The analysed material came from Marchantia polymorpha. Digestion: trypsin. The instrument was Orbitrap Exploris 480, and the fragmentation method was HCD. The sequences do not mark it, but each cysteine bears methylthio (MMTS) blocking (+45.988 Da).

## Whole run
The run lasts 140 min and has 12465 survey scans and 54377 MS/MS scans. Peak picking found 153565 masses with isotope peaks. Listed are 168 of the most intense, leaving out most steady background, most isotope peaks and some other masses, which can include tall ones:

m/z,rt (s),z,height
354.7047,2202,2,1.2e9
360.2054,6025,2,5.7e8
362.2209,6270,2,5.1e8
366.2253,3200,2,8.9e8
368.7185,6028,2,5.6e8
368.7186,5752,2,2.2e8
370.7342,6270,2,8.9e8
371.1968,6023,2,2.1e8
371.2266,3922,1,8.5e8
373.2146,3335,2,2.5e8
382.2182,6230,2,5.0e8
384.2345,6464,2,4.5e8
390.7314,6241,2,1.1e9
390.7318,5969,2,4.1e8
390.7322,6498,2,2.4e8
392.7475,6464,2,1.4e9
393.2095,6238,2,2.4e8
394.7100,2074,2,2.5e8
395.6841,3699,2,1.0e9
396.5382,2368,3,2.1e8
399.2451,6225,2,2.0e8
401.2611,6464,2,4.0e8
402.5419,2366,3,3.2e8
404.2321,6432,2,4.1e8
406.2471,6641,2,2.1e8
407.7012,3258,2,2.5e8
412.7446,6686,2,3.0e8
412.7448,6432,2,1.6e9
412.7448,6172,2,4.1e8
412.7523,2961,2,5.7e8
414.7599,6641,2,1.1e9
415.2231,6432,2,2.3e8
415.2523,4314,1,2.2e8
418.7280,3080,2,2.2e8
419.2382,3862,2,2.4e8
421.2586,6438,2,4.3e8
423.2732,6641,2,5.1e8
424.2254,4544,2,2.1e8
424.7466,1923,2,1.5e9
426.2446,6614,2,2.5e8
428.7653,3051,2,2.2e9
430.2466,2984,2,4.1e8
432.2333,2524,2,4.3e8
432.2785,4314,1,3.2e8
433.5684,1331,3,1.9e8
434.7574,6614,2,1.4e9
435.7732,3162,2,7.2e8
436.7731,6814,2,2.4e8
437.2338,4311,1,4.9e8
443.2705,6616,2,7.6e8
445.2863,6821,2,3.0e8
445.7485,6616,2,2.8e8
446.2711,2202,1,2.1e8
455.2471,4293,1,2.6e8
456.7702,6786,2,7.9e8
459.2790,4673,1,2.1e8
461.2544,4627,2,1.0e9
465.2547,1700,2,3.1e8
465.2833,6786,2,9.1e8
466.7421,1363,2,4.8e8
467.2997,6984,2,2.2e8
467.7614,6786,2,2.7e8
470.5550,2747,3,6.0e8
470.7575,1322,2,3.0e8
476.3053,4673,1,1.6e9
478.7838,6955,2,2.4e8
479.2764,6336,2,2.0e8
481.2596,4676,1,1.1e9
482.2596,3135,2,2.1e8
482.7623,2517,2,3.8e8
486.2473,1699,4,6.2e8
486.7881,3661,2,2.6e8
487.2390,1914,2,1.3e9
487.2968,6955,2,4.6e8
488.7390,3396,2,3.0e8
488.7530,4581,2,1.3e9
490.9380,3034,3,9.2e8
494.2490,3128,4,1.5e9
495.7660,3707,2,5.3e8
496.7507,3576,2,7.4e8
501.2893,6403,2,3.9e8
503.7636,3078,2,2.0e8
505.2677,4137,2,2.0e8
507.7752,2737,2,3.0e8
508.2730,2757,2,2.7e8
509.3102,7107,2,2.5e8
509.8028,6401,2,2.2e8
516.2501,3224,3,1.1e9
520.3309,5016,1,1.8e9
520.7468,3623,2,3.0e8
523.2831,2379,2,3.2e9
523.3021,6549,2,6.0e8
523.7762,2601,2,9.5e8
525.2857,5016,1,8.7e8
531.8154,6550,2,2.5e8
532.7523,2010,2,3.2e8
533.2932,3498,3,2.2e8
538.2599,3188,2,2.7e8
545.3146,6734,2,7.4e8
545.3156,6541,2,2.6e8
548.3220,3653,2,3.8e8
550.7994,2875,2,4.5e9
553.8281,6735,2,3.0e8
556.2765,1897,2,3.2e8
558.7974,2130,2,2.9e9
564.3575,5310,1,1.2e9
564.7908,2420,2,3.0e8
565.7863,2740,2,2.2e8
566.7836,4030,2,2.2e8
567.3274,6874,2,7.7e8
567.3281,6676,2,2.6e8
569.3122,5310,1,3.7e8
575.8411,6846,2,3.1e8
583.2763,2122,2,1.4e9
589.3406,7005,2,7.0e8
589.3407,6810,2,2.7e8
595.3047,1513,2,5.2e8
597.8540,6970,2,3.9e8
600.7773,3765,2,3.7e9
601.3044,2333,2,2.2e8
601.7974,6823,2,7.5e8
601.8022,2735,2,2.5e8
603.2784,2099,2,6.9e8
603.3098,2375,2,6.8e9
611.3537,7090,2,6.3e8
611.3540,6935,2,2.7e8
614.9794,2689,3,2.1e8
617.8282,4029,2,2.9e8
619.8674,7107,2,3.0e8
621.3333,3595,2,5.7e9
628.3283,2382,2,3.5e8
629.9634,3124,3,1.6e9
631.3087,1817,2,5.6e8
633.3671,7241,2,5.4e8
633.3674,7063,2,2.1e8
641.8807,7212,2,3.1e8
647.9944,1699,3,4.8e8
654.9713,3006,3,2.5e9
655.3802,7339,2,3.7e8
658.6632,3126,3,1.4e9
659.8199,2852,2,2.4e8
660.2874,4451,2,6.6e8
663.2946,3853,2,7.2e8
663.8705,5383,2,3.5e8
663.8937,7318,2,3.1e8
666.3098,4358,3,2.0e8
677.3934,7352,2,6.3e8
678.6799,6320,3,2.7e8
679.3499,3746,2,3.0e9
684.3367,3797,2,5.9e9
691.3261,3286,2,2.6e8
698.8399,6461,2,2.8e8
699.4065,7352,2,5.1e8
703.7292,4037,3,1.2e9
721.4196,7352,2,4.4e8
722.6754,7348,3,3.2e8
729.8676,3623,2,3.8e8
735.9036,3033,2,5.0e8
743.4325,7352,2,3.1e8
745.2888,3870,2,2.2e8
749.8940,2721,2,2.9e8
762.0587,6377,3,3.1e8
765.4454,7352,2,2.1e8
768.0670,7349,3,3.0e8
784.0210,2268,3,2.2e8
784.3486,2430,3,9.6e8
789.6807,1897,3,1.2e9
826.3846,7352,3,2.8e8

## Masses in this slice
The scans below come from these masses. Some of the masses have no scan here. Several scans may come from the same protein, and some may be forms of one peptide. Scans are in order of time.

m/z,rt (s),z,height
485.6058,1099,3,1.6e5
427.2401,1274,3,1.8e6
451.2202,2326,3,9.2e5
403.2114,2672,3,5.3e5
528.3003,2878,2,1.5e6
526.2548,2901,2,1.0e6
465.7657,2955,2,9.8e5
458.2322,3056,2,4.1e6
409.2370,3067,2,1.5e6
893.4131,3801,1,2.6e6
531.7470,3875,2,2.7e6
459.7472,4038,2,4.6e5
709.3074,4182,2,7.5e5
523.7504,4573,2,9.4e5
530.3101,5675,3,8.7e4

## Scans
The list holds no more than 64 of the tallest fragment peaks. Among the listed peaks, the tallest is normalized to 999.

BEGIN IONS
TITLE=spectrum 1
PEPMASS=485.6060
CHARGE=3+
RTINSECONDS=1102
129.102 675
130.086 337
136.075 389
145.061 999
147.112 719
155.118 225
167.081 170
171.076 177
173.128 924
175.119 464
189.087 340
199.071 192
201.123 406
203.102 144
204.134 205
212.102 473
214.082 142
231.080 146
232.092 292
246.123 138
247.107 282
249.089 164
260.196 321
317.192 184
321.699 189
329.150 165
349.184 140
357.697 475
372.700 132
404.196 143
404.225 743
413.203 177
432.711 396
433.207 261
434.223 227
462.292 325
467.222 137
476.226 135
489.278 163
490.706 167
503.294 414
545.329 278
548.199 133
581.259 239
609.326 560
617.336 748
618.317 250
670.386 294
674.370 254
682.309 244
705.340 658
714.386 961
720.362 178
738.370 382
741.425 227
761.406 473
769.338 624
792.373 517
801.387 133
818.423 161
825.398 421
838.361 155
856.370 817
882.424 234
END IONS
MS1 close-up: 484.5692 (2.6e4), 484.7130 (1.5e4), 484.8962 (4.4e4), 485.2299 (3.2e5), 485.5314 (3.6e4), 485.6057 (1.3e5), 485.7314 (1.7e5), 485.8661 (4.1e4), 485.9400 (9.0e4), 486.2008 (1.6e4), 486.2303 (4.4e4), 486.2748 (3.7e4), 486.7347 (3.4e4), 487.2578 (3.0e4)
Best candidate: KKPSSAAAPNVSAAR
Assignment confidence: very strong
What each peak is:
  175.119 y1
  317.192 y3
  404.225 y4
  503.294 y5
  617.336 y6
  714.386 y7
  357.697 y7²⁺
  129.102 b2²⁺
  670.386 b7
  741.425 b8
  349.184 y7-NH3²⁺
Likely also present: SGSEM[Oxidation]TTLK (2+), giving b2 145.061, y1 147.112, b3 232.092, y2 260.196, y4 462.292, y5 609.326, y6 738.370, y7 825.398, y8 882.424

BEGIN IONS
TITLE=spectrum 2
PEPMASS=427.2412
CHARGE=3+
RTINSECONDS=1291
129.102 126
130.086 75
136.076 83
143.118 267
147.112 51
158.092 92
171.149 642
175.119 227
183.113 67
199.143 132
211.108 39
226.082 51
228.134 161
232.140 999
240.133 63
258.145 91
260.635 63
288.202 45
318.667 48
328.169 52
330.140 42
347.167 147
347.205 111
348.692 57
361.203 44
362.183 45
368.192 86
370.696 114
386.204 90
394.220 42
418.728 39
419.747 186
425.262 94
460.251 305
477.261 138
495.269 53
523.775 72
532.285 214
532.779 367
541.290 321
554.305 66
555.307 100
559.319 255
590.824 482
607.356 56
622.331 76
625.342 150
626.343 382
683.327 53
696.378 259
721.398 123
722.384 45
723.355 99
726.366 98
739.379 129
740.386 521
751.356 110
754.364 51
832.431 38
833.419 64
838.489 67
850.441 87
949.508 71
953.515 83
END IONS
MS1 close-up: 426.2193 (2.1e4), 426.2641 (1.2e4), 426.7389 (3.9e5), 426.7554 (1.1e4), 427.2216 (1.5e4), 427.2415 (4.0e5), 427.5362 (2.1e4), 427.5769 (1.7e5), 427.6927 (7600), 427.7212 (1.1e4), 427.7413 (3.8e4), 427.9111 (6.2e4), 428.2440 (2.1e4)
Best candidate: VVQDK[Methyl]HVIDGR
Assignment confidence: strong
What each peak is:
  175.119 y1
  232.140 y2
  347.167 y3
  460.251 y4
  559.319 y5
  696.378 y6
  348.692 y6²⁺
  838.489 y7
  419.747 y7²⁺
  953.515 y8
  477.261 y8²⁺
  541.290 y9²⁺
  590.824 y10²⁺
  394.220 y10³⁺
  199.143 b2
  721.398 b6
  361.203 b6²⁺
  158.092 y1-NH3
  330.140 y3-NH3
  532.285 y9-H2O²⁺
  532.779 y9-NH3²⁺
  171.149 a2
  228.134 int. VQ
  258.145 int. DK[Methyl]
  386.204 int. QDK[Methyl]

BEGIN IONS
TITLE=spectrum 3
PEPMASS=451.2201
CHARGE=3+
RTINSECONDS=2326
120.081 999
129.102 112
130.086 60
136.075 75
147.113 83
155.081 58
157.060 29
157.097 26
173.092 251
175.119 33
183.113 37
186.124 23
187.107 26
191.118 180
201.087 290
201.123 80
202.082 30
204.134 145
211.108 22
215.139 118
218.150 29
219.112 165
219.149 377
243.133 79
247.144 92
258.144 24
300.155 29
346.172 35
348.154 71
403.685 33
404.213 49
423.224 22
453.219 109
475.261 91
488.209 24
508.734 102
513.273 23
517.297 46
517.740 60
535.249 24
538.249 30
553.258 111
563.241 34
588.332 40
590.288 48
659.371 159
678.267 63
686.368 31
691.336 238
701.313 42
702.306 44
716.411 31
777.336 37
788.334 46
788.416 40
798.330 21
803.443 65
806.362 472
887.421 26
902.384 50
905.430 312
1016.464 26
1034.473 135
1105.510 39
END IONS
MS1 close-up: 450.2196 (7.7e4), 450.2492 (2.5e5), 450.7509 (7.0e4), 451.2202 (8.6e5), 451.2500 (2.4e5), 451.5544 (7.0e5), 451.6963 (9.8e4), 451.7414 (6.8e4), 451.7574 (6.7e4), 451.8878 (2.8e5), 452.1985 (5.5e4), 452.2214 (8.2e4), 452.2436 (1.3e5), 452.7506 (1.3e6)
Best candidate: VFAEVDTDRDGK
Assignment confidence: very strong
What each peak is:
  147.113 y1
  204.134 y2
  475.261 y4
  590.288 y5
  691.336 y6
  346.172 y6²⁺
  806.362 y7
  403.685 y7²⁺
  905.430 y8
  453.219 y8²⁺
  1034.473 y9
  517.740 y9²⁺
  1105.510 y10
  553.258 y10²⁺
  247.144 b2
  129.102 y1-H2O
  130.086 y1-NH3
  186.124 y2-H2O
  187.107 y2-NH3
  887.421 y8-H2O
  1016.464 b9-NH3
  508.734 b9-NH3²⁺
  219.149 a2
  173.092 int. AE-CO
  191.118 int. FA-CO
  201.087 int. AE
  219.112 int. FA
  300.155 int. AEV
  348.154 int. FAE
  488.209 int. DTDR
  120.081 imm(F)

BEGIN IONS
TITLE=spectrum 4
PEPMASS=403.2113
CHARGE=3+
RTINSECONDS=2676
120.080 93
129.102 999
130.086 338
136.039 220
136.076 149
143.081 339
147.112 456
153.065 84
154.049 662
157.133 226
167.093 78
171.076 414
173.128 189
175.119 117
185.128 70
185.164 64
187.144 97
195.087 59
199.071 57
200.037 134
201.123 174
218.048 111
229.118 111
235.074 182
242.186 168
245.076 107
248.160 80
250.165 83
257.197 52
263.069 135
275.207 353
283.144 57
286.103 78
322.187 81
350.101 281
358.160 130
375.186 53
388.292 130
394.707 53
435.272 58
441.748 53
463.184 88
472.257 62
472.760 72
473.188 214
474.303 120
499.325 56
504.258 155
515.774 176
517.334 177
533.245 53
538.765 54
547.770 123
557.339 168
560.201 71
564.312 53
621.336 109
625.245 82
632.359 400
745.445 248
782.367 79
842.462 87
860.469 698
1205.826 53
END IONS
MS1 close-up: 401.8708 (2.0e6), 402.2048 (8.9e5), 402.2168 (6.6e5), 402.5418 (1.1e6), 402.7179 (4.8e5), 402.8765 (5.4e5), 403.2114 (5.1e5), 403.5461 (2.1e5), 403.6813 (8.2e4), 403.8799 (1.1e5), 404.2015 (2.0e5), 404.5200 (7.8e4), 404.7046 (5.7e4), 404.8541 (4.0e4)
Best candidate: ISM[Oxidation]DLDELKK
Assignment confidence: very strong
What each peak is:
  147.112 y1
  275.207 y2
  388.292 y3
  517.334 y4
  632.359 y5
  745.445 y6
  860.469 y7
  504.258 y8²⁺
  547.770 y9²⁺
  201.123 b2
  463.184 b4
  129.102 y1-H2O
  130.086 y1-NH3
  257.197 y2-H2O
  499.325 y4-H2O
  250.165 y4-H2O²⁺
  842.462 y7-H2O
  472.257 y8-CH4SO²⁺
  515.774 y9-CH4SO²⁺
  538.765 y9-H2O²⁺
  173.128 a2
  350.101 int. SM[Oxidation]D
  358.160 int. LDE
  473.188 int. DLDE
  472.760 y8-CH4SO²⁺ iso1

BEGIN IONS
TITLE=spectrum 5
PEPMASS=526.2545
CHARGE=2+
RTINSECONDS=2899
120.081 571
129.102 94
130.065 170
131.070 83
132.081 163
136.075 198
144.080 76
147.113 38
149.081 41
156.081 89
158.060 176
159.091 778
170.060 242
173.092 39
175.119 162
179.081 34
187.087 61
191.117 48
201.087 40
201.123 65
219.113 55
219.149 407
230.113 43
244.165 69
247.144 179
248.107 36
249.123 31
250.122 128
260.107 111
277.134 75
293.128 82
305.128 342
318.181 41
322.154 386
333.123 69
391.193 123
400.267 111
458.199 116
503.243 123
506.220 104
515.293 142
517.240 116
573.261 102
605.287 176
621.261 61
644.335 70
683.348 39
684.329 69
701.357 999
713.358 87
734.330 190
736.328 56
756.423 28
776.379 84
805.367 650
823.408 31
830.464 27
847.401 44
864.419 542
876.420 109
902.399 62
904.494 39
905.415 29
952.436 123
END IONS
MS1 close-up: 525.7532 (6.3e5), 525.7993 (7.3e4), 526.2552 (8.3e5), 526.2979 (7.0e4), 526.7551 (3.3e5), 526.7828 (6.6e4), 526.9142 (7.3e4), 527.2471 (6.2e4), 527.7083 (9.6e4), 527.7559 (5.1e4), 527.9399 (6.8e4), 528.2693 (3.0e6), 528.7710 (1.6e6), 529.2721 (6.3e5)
Relative to scan 3, this peptide measures about 300.14 Da lighter. Recurring here: that scan's b2. Shifted by that mass: scan 3's y4 to 175.119 (y1 here), y6 to 391.193 (y3 here), y7 to 506.220 (y4 here), y8 to 605.287 (y5 here), y9 to 734.330 (y6 here).
Best candidate: VFAEVDTDR
Assignment confidence: very strong
What each peak is:
  175.119 y1
  391.193 y3
  506.220 y4
  605.287 y5
  734.330 y6
  805.367 y7
  952.436 y8
  247.144 b2
  318.181 b3
  219.149 a2
  120.081 imm(F)

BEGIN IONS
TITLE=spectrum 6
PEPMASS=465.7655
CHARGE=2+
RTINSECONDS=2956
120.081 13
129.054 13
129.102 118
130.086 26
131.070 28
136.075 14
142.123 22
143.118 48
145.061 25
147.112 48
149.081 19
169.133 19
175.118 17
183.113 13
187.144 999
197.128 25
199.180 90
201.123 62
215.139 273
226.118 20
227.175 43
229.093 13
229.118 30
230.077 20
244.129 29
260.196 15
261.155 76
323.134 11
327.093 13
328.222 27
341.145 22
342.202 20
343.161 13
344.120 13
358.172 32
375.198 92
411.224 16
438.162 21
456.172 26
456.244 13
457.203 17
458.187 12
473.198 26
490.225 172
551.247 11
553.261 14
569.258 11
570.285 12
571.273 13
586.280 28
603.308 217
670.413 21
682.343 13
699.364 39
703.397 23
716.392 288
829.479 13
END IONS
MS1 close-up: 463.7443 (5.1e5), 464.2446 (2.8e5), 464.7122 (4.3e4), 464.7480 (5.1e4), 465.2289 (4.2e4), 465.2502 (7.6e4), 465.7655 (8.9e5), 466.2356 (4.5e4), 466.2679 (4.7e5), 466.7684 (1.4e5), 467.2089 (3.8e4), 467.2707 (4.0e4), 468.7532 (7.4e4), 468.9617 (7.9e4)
Best candidate: TLLLDNNK
Assignment confidence: very strong
What each peak is:
  147.112 y1
  261.155 y2
  375.198 y3
  490.225 y4
  603.308 y5
  716.392 y6
  829.479 y7
  215.139 b2
  328.222 b3
  129.102 y1-H2O
  130.086 y1-NH3
  244.129 y2-NH3
  358.172 y3-NH3
  473.198 y4-NH3
  586.280 y5-NH3
  699.364 y6-NH3
  197.128 b2-H2O
  187.144 a2
  199.180 int. LL-CO
  201.123 int. LD-CO
  227.175 int. LL
  229.093 int. NN
  229.118 int. LD
  230.077 int. DN
  342.202 int. LLD
  343.161 int. LDN
  344.120 int. DNN
  456.244 int. LLDN
  457.203 int. LDNN

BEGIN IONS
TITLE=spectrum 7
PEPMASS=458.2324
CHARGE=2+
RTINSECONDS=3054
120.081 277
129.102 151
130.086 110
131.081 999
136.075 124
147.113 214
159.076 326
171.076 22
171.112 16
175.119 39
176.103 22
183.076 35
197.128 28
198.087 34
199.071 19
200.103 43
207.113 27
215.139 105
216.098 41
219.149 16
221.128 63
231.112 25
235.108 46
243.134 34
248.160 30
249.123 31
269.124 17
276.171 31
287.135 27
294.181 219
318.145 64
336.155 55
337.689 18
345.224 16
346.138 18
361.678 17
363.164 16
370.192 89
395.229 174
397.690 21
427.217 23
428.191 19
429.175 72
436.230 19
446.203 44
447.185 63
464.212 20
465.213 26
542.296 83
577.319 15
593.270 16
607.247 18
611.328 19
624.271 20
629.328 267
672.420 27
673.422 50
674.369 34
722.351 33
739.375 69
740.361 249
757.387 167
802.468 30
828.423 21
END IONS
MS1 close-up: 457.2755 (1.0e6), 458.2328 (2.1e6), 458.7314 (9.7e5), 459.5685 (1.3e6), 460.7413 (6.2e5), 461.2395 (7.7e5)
Best candidate: SAQSFTFK
Assignment confidence: very strong
What each peak is:
  147.113 y1
  294.181 y2
  395.229 y3
  542.296 y4
  629.328 y5
  757.387 y6
  828.423 y7
  159.076 b2
  287.135 b3
  129.102 y1-H2O
  130.086 y1-NH3
  276.171 y2-H2O
  739.375 y6-H2O
  740.361 y6-NH3
  370.192 y6-H2O²⁺
  269.124 b3-H2O
  131.081 a2
  198.087 int. QS-H2O
  200.103 int. AQ
  207.113 int. SF-CO
  216.098 int. QS
  221.128 int. FT-CO
  231.112 int. FT-H2O
  235.108 int. SF
  249.123 int. FT
  318.145 int. SFT-H2O
  336.155 int. SFT
  363.164 int. QSF
  464.212 int. QSFT
  120.081 imm(F)

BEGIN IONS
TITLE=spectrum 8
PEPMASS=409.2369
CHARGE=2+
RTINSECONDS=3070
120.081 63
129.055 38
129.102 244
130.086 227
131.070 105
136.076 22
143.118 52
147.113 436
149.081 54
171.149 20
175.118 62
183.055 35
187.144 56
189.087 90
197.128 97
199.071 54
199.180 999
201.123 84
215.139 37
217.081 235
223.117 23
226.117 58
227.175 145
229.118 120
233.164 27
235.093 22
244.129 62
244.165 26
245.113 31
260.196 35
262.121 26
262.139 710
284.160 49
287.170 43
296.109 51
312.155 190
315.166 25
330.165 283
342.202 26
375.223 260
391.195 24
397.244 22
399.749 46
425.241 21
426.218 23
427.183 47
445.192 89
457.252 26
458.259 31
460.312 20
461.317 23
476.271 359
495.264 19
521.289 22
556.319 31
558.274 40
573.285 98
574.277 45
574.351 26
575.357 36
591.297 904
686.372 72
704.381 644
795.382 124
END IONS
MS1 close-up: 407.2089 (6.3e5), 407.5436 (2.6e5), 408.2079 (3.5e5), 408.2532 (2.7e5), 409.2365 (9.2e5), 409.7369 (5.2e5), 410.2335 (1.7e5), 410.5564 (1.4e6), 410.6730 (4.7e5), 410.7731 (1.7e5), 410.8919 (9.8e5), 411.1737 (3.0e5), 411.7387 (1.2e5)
Best candidate: ILDTDLK
Assignment confidence: strong
What each peak is:
  147.113 y1
  260.196 y2
  375.223 y3
  476.271 y4
  591.297 y5
  704.381 y6
  227.175 b2
  342.202 b3
  558.274 b5
  129.102 y1-H2O
  130.086 y1-NH3
  458.259 y4-H2O
  573.285 y5-H2O
  686.372 y6-H2O
  425.241 b4-H2O
  199.180 a2
  189.087 int. DT-CO
  199.071 int. DT-H2O
  201.123 int. LD-CO
  217.081 int. DT
  229.118 int. LD
  312.155 int. LDT-H2O
  330.165 int. LDT
  445.192 int. LDTD

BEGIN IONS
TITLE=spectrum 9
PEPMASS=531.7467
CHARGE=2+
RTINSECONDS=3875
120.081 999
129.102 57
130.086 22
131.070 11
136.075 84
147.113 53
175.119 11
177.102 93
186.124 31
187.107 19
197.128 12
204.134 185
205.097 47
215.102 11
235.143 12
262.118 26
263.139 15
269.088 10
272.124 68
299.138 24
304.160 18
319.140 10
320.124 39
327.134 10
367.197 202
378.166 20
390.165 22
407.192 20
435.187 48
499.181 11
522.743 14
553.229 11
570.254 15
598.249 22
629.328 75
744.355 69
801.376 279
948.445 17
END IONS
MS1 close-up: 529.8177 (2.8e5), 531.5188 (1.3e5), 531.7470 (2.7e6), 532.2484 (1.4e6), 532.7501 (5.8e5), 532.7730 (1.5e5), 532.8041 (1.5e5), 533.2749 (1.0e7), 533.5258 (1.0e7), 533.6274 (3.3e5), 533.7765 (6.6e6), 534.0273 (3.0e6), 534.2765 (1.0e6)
Best candidate: GGFGDVYYGK
Assignment confidence: very strong
What each peak is:
  147.113 y1
  204.134 y2
  367.197 y3
  629.328 y5
  744.355 y6
  801.376 y7
  948.445 y8
  262.118 b3
  319.140 b4
  129.102 y1-H2O
  130.086 y1-NH3
  186.124 y2-H2O
  187.107 y2-NH3
  522.743 p-H2O²⁺
  177.102 int. GF-CO
  205.097 int. GF
  215.102 int. DV
  235.143 int. VY-CO
  263.139 int. VY
  272.124 int. GDV
  299.138 int. YY-CO
  320.124 int. FGD
  327.134 int. YY
  378.166 int. DVY
  435.187 int. GDVY
  120.081 imm(F)
  136.075 imm(Y)

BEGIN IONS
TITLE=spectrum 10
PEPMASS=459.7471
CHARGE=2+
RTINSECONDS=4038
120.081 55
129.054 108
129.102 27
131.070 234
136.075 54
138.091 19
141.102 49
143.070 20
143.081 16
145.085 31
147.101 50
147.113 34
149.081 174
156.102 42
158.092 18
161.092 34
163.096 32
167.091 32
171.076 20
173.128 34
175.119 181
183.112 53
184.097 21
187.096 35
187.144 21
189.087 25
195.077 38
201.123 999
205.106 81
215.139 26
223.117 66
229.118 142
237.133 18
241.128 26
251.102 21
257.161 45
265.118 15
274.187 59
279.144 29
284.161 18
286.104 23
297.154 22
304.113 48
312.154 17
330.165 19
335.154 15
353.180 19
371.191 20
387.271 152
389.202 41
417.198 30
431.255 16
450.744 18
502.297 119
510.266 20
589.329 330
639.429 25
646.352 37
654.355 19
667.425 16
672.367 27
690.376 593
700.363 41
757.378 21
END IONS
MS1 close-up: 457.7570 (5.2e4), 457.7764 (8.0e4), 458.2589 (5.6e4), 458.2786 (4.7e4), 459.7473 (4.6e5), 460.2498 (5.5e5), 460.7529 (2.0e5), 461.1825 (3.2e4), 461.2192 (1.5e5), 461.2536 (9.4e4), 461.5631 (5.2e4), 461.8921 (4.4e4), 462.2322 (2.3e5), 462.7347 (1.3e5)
Best candidate: DLTSDIVR
Assignment confidence: very strong
What each peak is:
  175.119 y1
  274.187 y2
  387.271 y3
  502.297 y4
  589.329 y5
  690.376 y6
  229.118 b2
  330.165 b3
  417.198 b4
  158.092 y1-NH3
  257.161 y2-NH3
  672.367 y6-H2O
  312.154 b3-H2O
  201.123 a2
  389.202 a4
  450.744 p-H2O²⁺
  161.092 int. TS-CO
  171.076 int. TS-H2O
  187.144 int. LT-CO
  189.087 int. TS
  215.139 int. LT
  286.104 int. TSD-H2O
  304.113 int. TSD

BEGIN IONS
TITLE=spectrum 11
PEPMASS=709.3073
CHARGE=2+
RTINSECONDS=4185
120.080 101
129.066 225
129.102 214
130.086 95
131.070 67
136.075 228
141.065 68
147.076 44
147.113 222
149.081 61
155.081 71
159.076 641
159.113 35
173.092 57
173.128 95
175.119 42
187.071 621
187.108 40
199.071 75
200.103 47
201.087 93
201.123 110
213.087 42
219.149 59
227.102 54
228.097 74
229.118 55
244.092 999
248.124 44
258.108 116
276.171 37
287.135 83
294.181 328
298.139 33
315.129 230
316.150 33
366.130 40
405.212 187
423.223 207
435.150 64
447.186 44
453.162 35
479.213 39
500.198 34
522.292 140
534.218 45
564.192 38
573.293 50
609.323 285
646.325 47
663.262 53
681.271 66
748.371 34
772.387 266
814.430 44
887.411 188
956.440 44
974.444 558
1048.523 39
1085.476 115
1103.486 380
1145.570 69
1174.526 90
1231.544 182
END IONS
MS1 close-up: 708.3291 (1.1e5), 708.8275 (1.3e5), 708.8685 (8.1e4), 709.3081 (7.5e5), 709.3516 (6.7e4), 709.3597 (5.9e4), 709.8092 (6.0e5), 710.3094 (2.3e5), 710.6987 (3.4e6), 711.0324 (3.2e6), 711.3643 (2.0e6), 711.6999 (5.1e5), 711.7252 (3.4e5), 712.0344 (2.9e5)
Best candidate: DAGAESDYSVEFK
Assignment confidence: very strong
What each peak is:
  147.113 y1
  294.181 y2
  423.223 y3
  522.292 y4
  609.323 y5
  772.387 y6
  887.411 y7
  974.444 y8
  1103.486 y9
  1174.526 y10
  1231.544 y11
  187.071 b2
  244.092 b3
  315.129 b4
  129.102 y1-H2O
  130.086 y1-NH3
  276.171 y2-H2O
  405.212 y3-H2O
  956.440 y8-H2O
  479.213 y8-NH3²⁺
  1085.476 y9-H2O
  159.076 a2
  287.135 a4
  129.066 int. AG
  159.113 int. SV-CO
  173.092 int. AE-CO
  187.108 int. SV
  200.103 int. AGA
  201.087 int. AE
  201.123 int. VE-CO
  229.118 int. VE
  258.108 int. GAE
  298.139 int. SVE-H2O
  316.150 int. SVE
  366.130 int. SDY
  453.162 int. SDYS
  120.080 imm(F)
  136.075 imm(Y)

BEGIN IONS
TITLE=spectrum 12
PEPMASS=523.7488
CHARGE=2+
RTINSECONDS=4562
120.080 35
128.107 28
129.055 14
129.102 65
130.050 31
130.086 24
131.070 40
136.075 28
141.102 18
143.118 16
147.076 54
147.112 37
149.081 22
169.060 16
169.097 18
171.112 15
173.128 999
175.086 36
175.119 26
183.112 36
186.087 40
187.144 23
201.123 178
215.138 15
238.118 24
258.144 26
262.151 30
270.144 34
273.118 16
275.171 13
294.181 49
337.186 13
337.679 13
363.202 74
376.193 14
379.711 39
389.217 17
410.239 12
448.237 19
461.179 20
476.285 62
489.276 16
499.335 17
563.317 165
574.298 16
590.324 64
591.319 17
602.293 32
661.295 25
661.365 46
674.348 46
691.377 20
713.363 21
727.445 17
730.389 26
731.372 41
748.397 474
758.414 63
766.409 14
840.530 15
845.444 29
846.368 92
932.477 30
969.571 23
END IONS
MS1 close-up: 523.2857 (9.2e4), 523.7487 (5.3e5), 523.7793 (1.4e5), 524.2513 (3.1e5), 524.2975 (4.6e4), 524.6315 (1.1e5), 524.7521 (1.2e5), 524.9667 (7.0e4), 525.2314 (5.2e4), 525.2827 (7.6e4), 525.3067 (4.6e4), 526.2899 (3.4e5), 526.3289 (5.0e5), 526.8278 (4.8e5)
Best candidate: VTGQSIS[Phospho]FK
Assignment confidence: moderate
Other candidates: SLGQSLS[Phospho]FK - very weak
What each peak is for the first candidate:
  147.112 y1
  294.181 y2
  461.179 y3
  661.295 y5
  846.368 y7
  201.123 b2
  258.144 b3
  129.102 y1-H2O
  130.086 y1-NH3
  363.202 y3-H3PO4
  476.285 y4-H3PO4
  563.317 y5-H3PO4
  691.377 y6-H3PO4
  748.397 y7-H3PO4
  183.112 b2-H2O
  173.128 a2
  186.087 int. GQ
  273.118 int. GQS
  120.080 imm(F)

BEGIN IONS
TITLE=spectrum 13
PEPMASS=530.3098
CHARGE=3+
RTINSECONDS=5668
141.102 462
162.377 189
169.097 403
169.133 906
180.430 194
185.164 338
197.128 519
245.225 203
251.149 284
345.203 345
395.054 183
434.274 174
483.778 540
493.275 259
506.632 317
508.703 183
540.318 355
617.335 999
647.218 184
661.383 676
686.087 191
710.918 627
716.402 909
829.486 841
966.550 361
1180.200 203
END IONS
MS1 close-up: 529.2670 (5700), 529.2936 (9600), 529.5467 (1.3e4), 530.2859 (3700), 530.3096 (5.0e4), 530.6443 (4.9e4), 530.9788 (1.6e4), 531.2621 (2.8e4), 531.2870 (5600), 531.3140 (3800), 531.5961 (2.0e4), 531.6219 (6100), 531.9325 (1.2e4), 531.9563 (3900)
Best candidate: APVLELHLVNQLSR
Assignment confidence: very strong
What each peak is:
  617.335 y5
  716.402 y6
  829.486 y7
  966.550 y8
  483.778 y8²⁺
  540.318 y9²⁺
  661.383 y11²⁺
  710.918 y12²⁺
  506.632 y13³⁺
  169.097 b2
  141.102 a2
  169.133 int. PV-CO
  197.128 int. PV
  251.149 int. LH
  493.275 int. LELH

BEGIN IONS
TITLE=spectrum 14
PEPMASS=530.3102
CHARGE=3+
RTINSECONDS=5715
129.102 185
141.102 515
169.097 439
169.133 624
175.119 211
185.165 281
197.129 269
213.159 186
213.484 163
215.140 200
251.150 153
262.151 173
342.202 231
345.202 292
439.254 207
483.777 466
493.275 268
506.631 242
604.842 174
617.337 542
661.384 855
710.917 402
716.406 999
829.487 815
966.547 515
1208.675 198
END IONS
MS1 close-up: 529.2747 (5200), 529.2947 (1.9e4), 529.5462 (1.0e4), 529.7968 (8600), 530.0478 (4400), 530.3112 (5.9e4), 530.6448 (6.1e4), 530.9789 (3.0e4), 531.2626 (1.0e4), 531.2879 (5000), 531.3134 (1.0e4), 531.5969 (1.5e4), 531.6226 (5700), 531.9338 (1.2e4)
Same precursor as scan 13. The peaks in common include scan 13's y5, y6, y7, y8, y8²⁺, y11²⁺, y12²⁺ and y13³⁺.
Best candidate: APVLELHLVNQLSR
Assignment confidence: very strong
What each peak is:
  175.119 y1
  262.151 y2
  617.337 y5
  716.406 y6
  829.487 y7
  966.547 y8
  483.777 y8²⁺
  1208.675 y10
  604.842 y10²⁺
  661.384 y11²⁺
  710.917 y12²⁺
  506.631 y13³⁺
  169.097 b2
  141.102 a2
  169.133 int. PV-CO
  185.165 int. VL-CO
  197.129 int. PV
  213.159 int. VL
  251.150 int. LH
  342.202 int. VLE
  439.254 int. PVLE
  493.275 int. LELH

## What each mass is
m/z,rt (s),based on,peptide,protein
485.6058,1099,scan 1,KKPSSAAAPNVSAAR,Uncharacterized protein (A0A176WCE9)
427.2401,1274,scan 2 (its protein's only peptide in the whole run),VVQDK[Methyl]HVIDGR,RRM domain-containing protein (A0AAF6AV14) (rests on one peptide)
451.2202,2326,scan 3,VFAEVDTDRDGK,Uncharacterized protein (A0AAF6ATE6)
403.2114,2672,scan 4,ISM[Oxidation]DLDELKK,Uncharacterized protein (A0AAF6ATE6)
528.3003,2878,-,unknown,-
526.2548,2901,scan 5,VFAEVDTDR,Uncharacterized protein (A0AAF6ATE6)
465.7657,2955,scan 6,TLLLDNNK,Protein kinase domain-containing protein (A0A2R6VYI7)
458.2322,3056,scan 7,SAQSFTFK,Protein kinase domain-containing protein (A0A2R6VYI7)
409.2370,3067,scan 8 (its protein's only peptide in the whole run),ILDTDLK,"1,4-alpha-glucan branching enzyme (A0AAF6B356) (rests on one peptide)"
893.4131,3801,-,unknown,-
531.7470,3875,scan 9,GGFGDVYYGK,Protein kinase domain-containing protein (A0A2R6VYI7)
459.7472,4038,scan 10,DLTSDIVR,Uncharacterized protein (A0AAF6ATE6)
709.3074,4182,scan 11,DAGAESDYSVEFK,Uncharacterized protein (A0A176WCE9)
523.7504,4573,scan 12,VTGQSIS[Phospho]FK (uncertain),-
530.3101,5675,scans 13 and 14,APVLELHLVNQLSR,Uncharacterized protein (A0AAF6ATE6)

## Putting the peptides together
- Scans 1 and 11: 2 peptides of Uncharacterized protein (AXG93_4201s1100, A0A176WCE9). These scans cover residues 16-28 and 180-194 of its 452 residues.
- Scans 3, 4, 5, 10, 13 and 14: 5 peptides of Uncharacterized protein (Mp_1g23280, A0AAF6ATE6). These scans cover residues 76-83, 367-378, 528-541 and 672-681 of its 1135 residues.
- Scans 6, 7 and 9: 3 peptides of Protein kinase domain-containing protein (MARPO_0652s0001, A0A2R6VYI7). These scans cover residues 194-201, 291-298 and 314-323 of its 660 residues.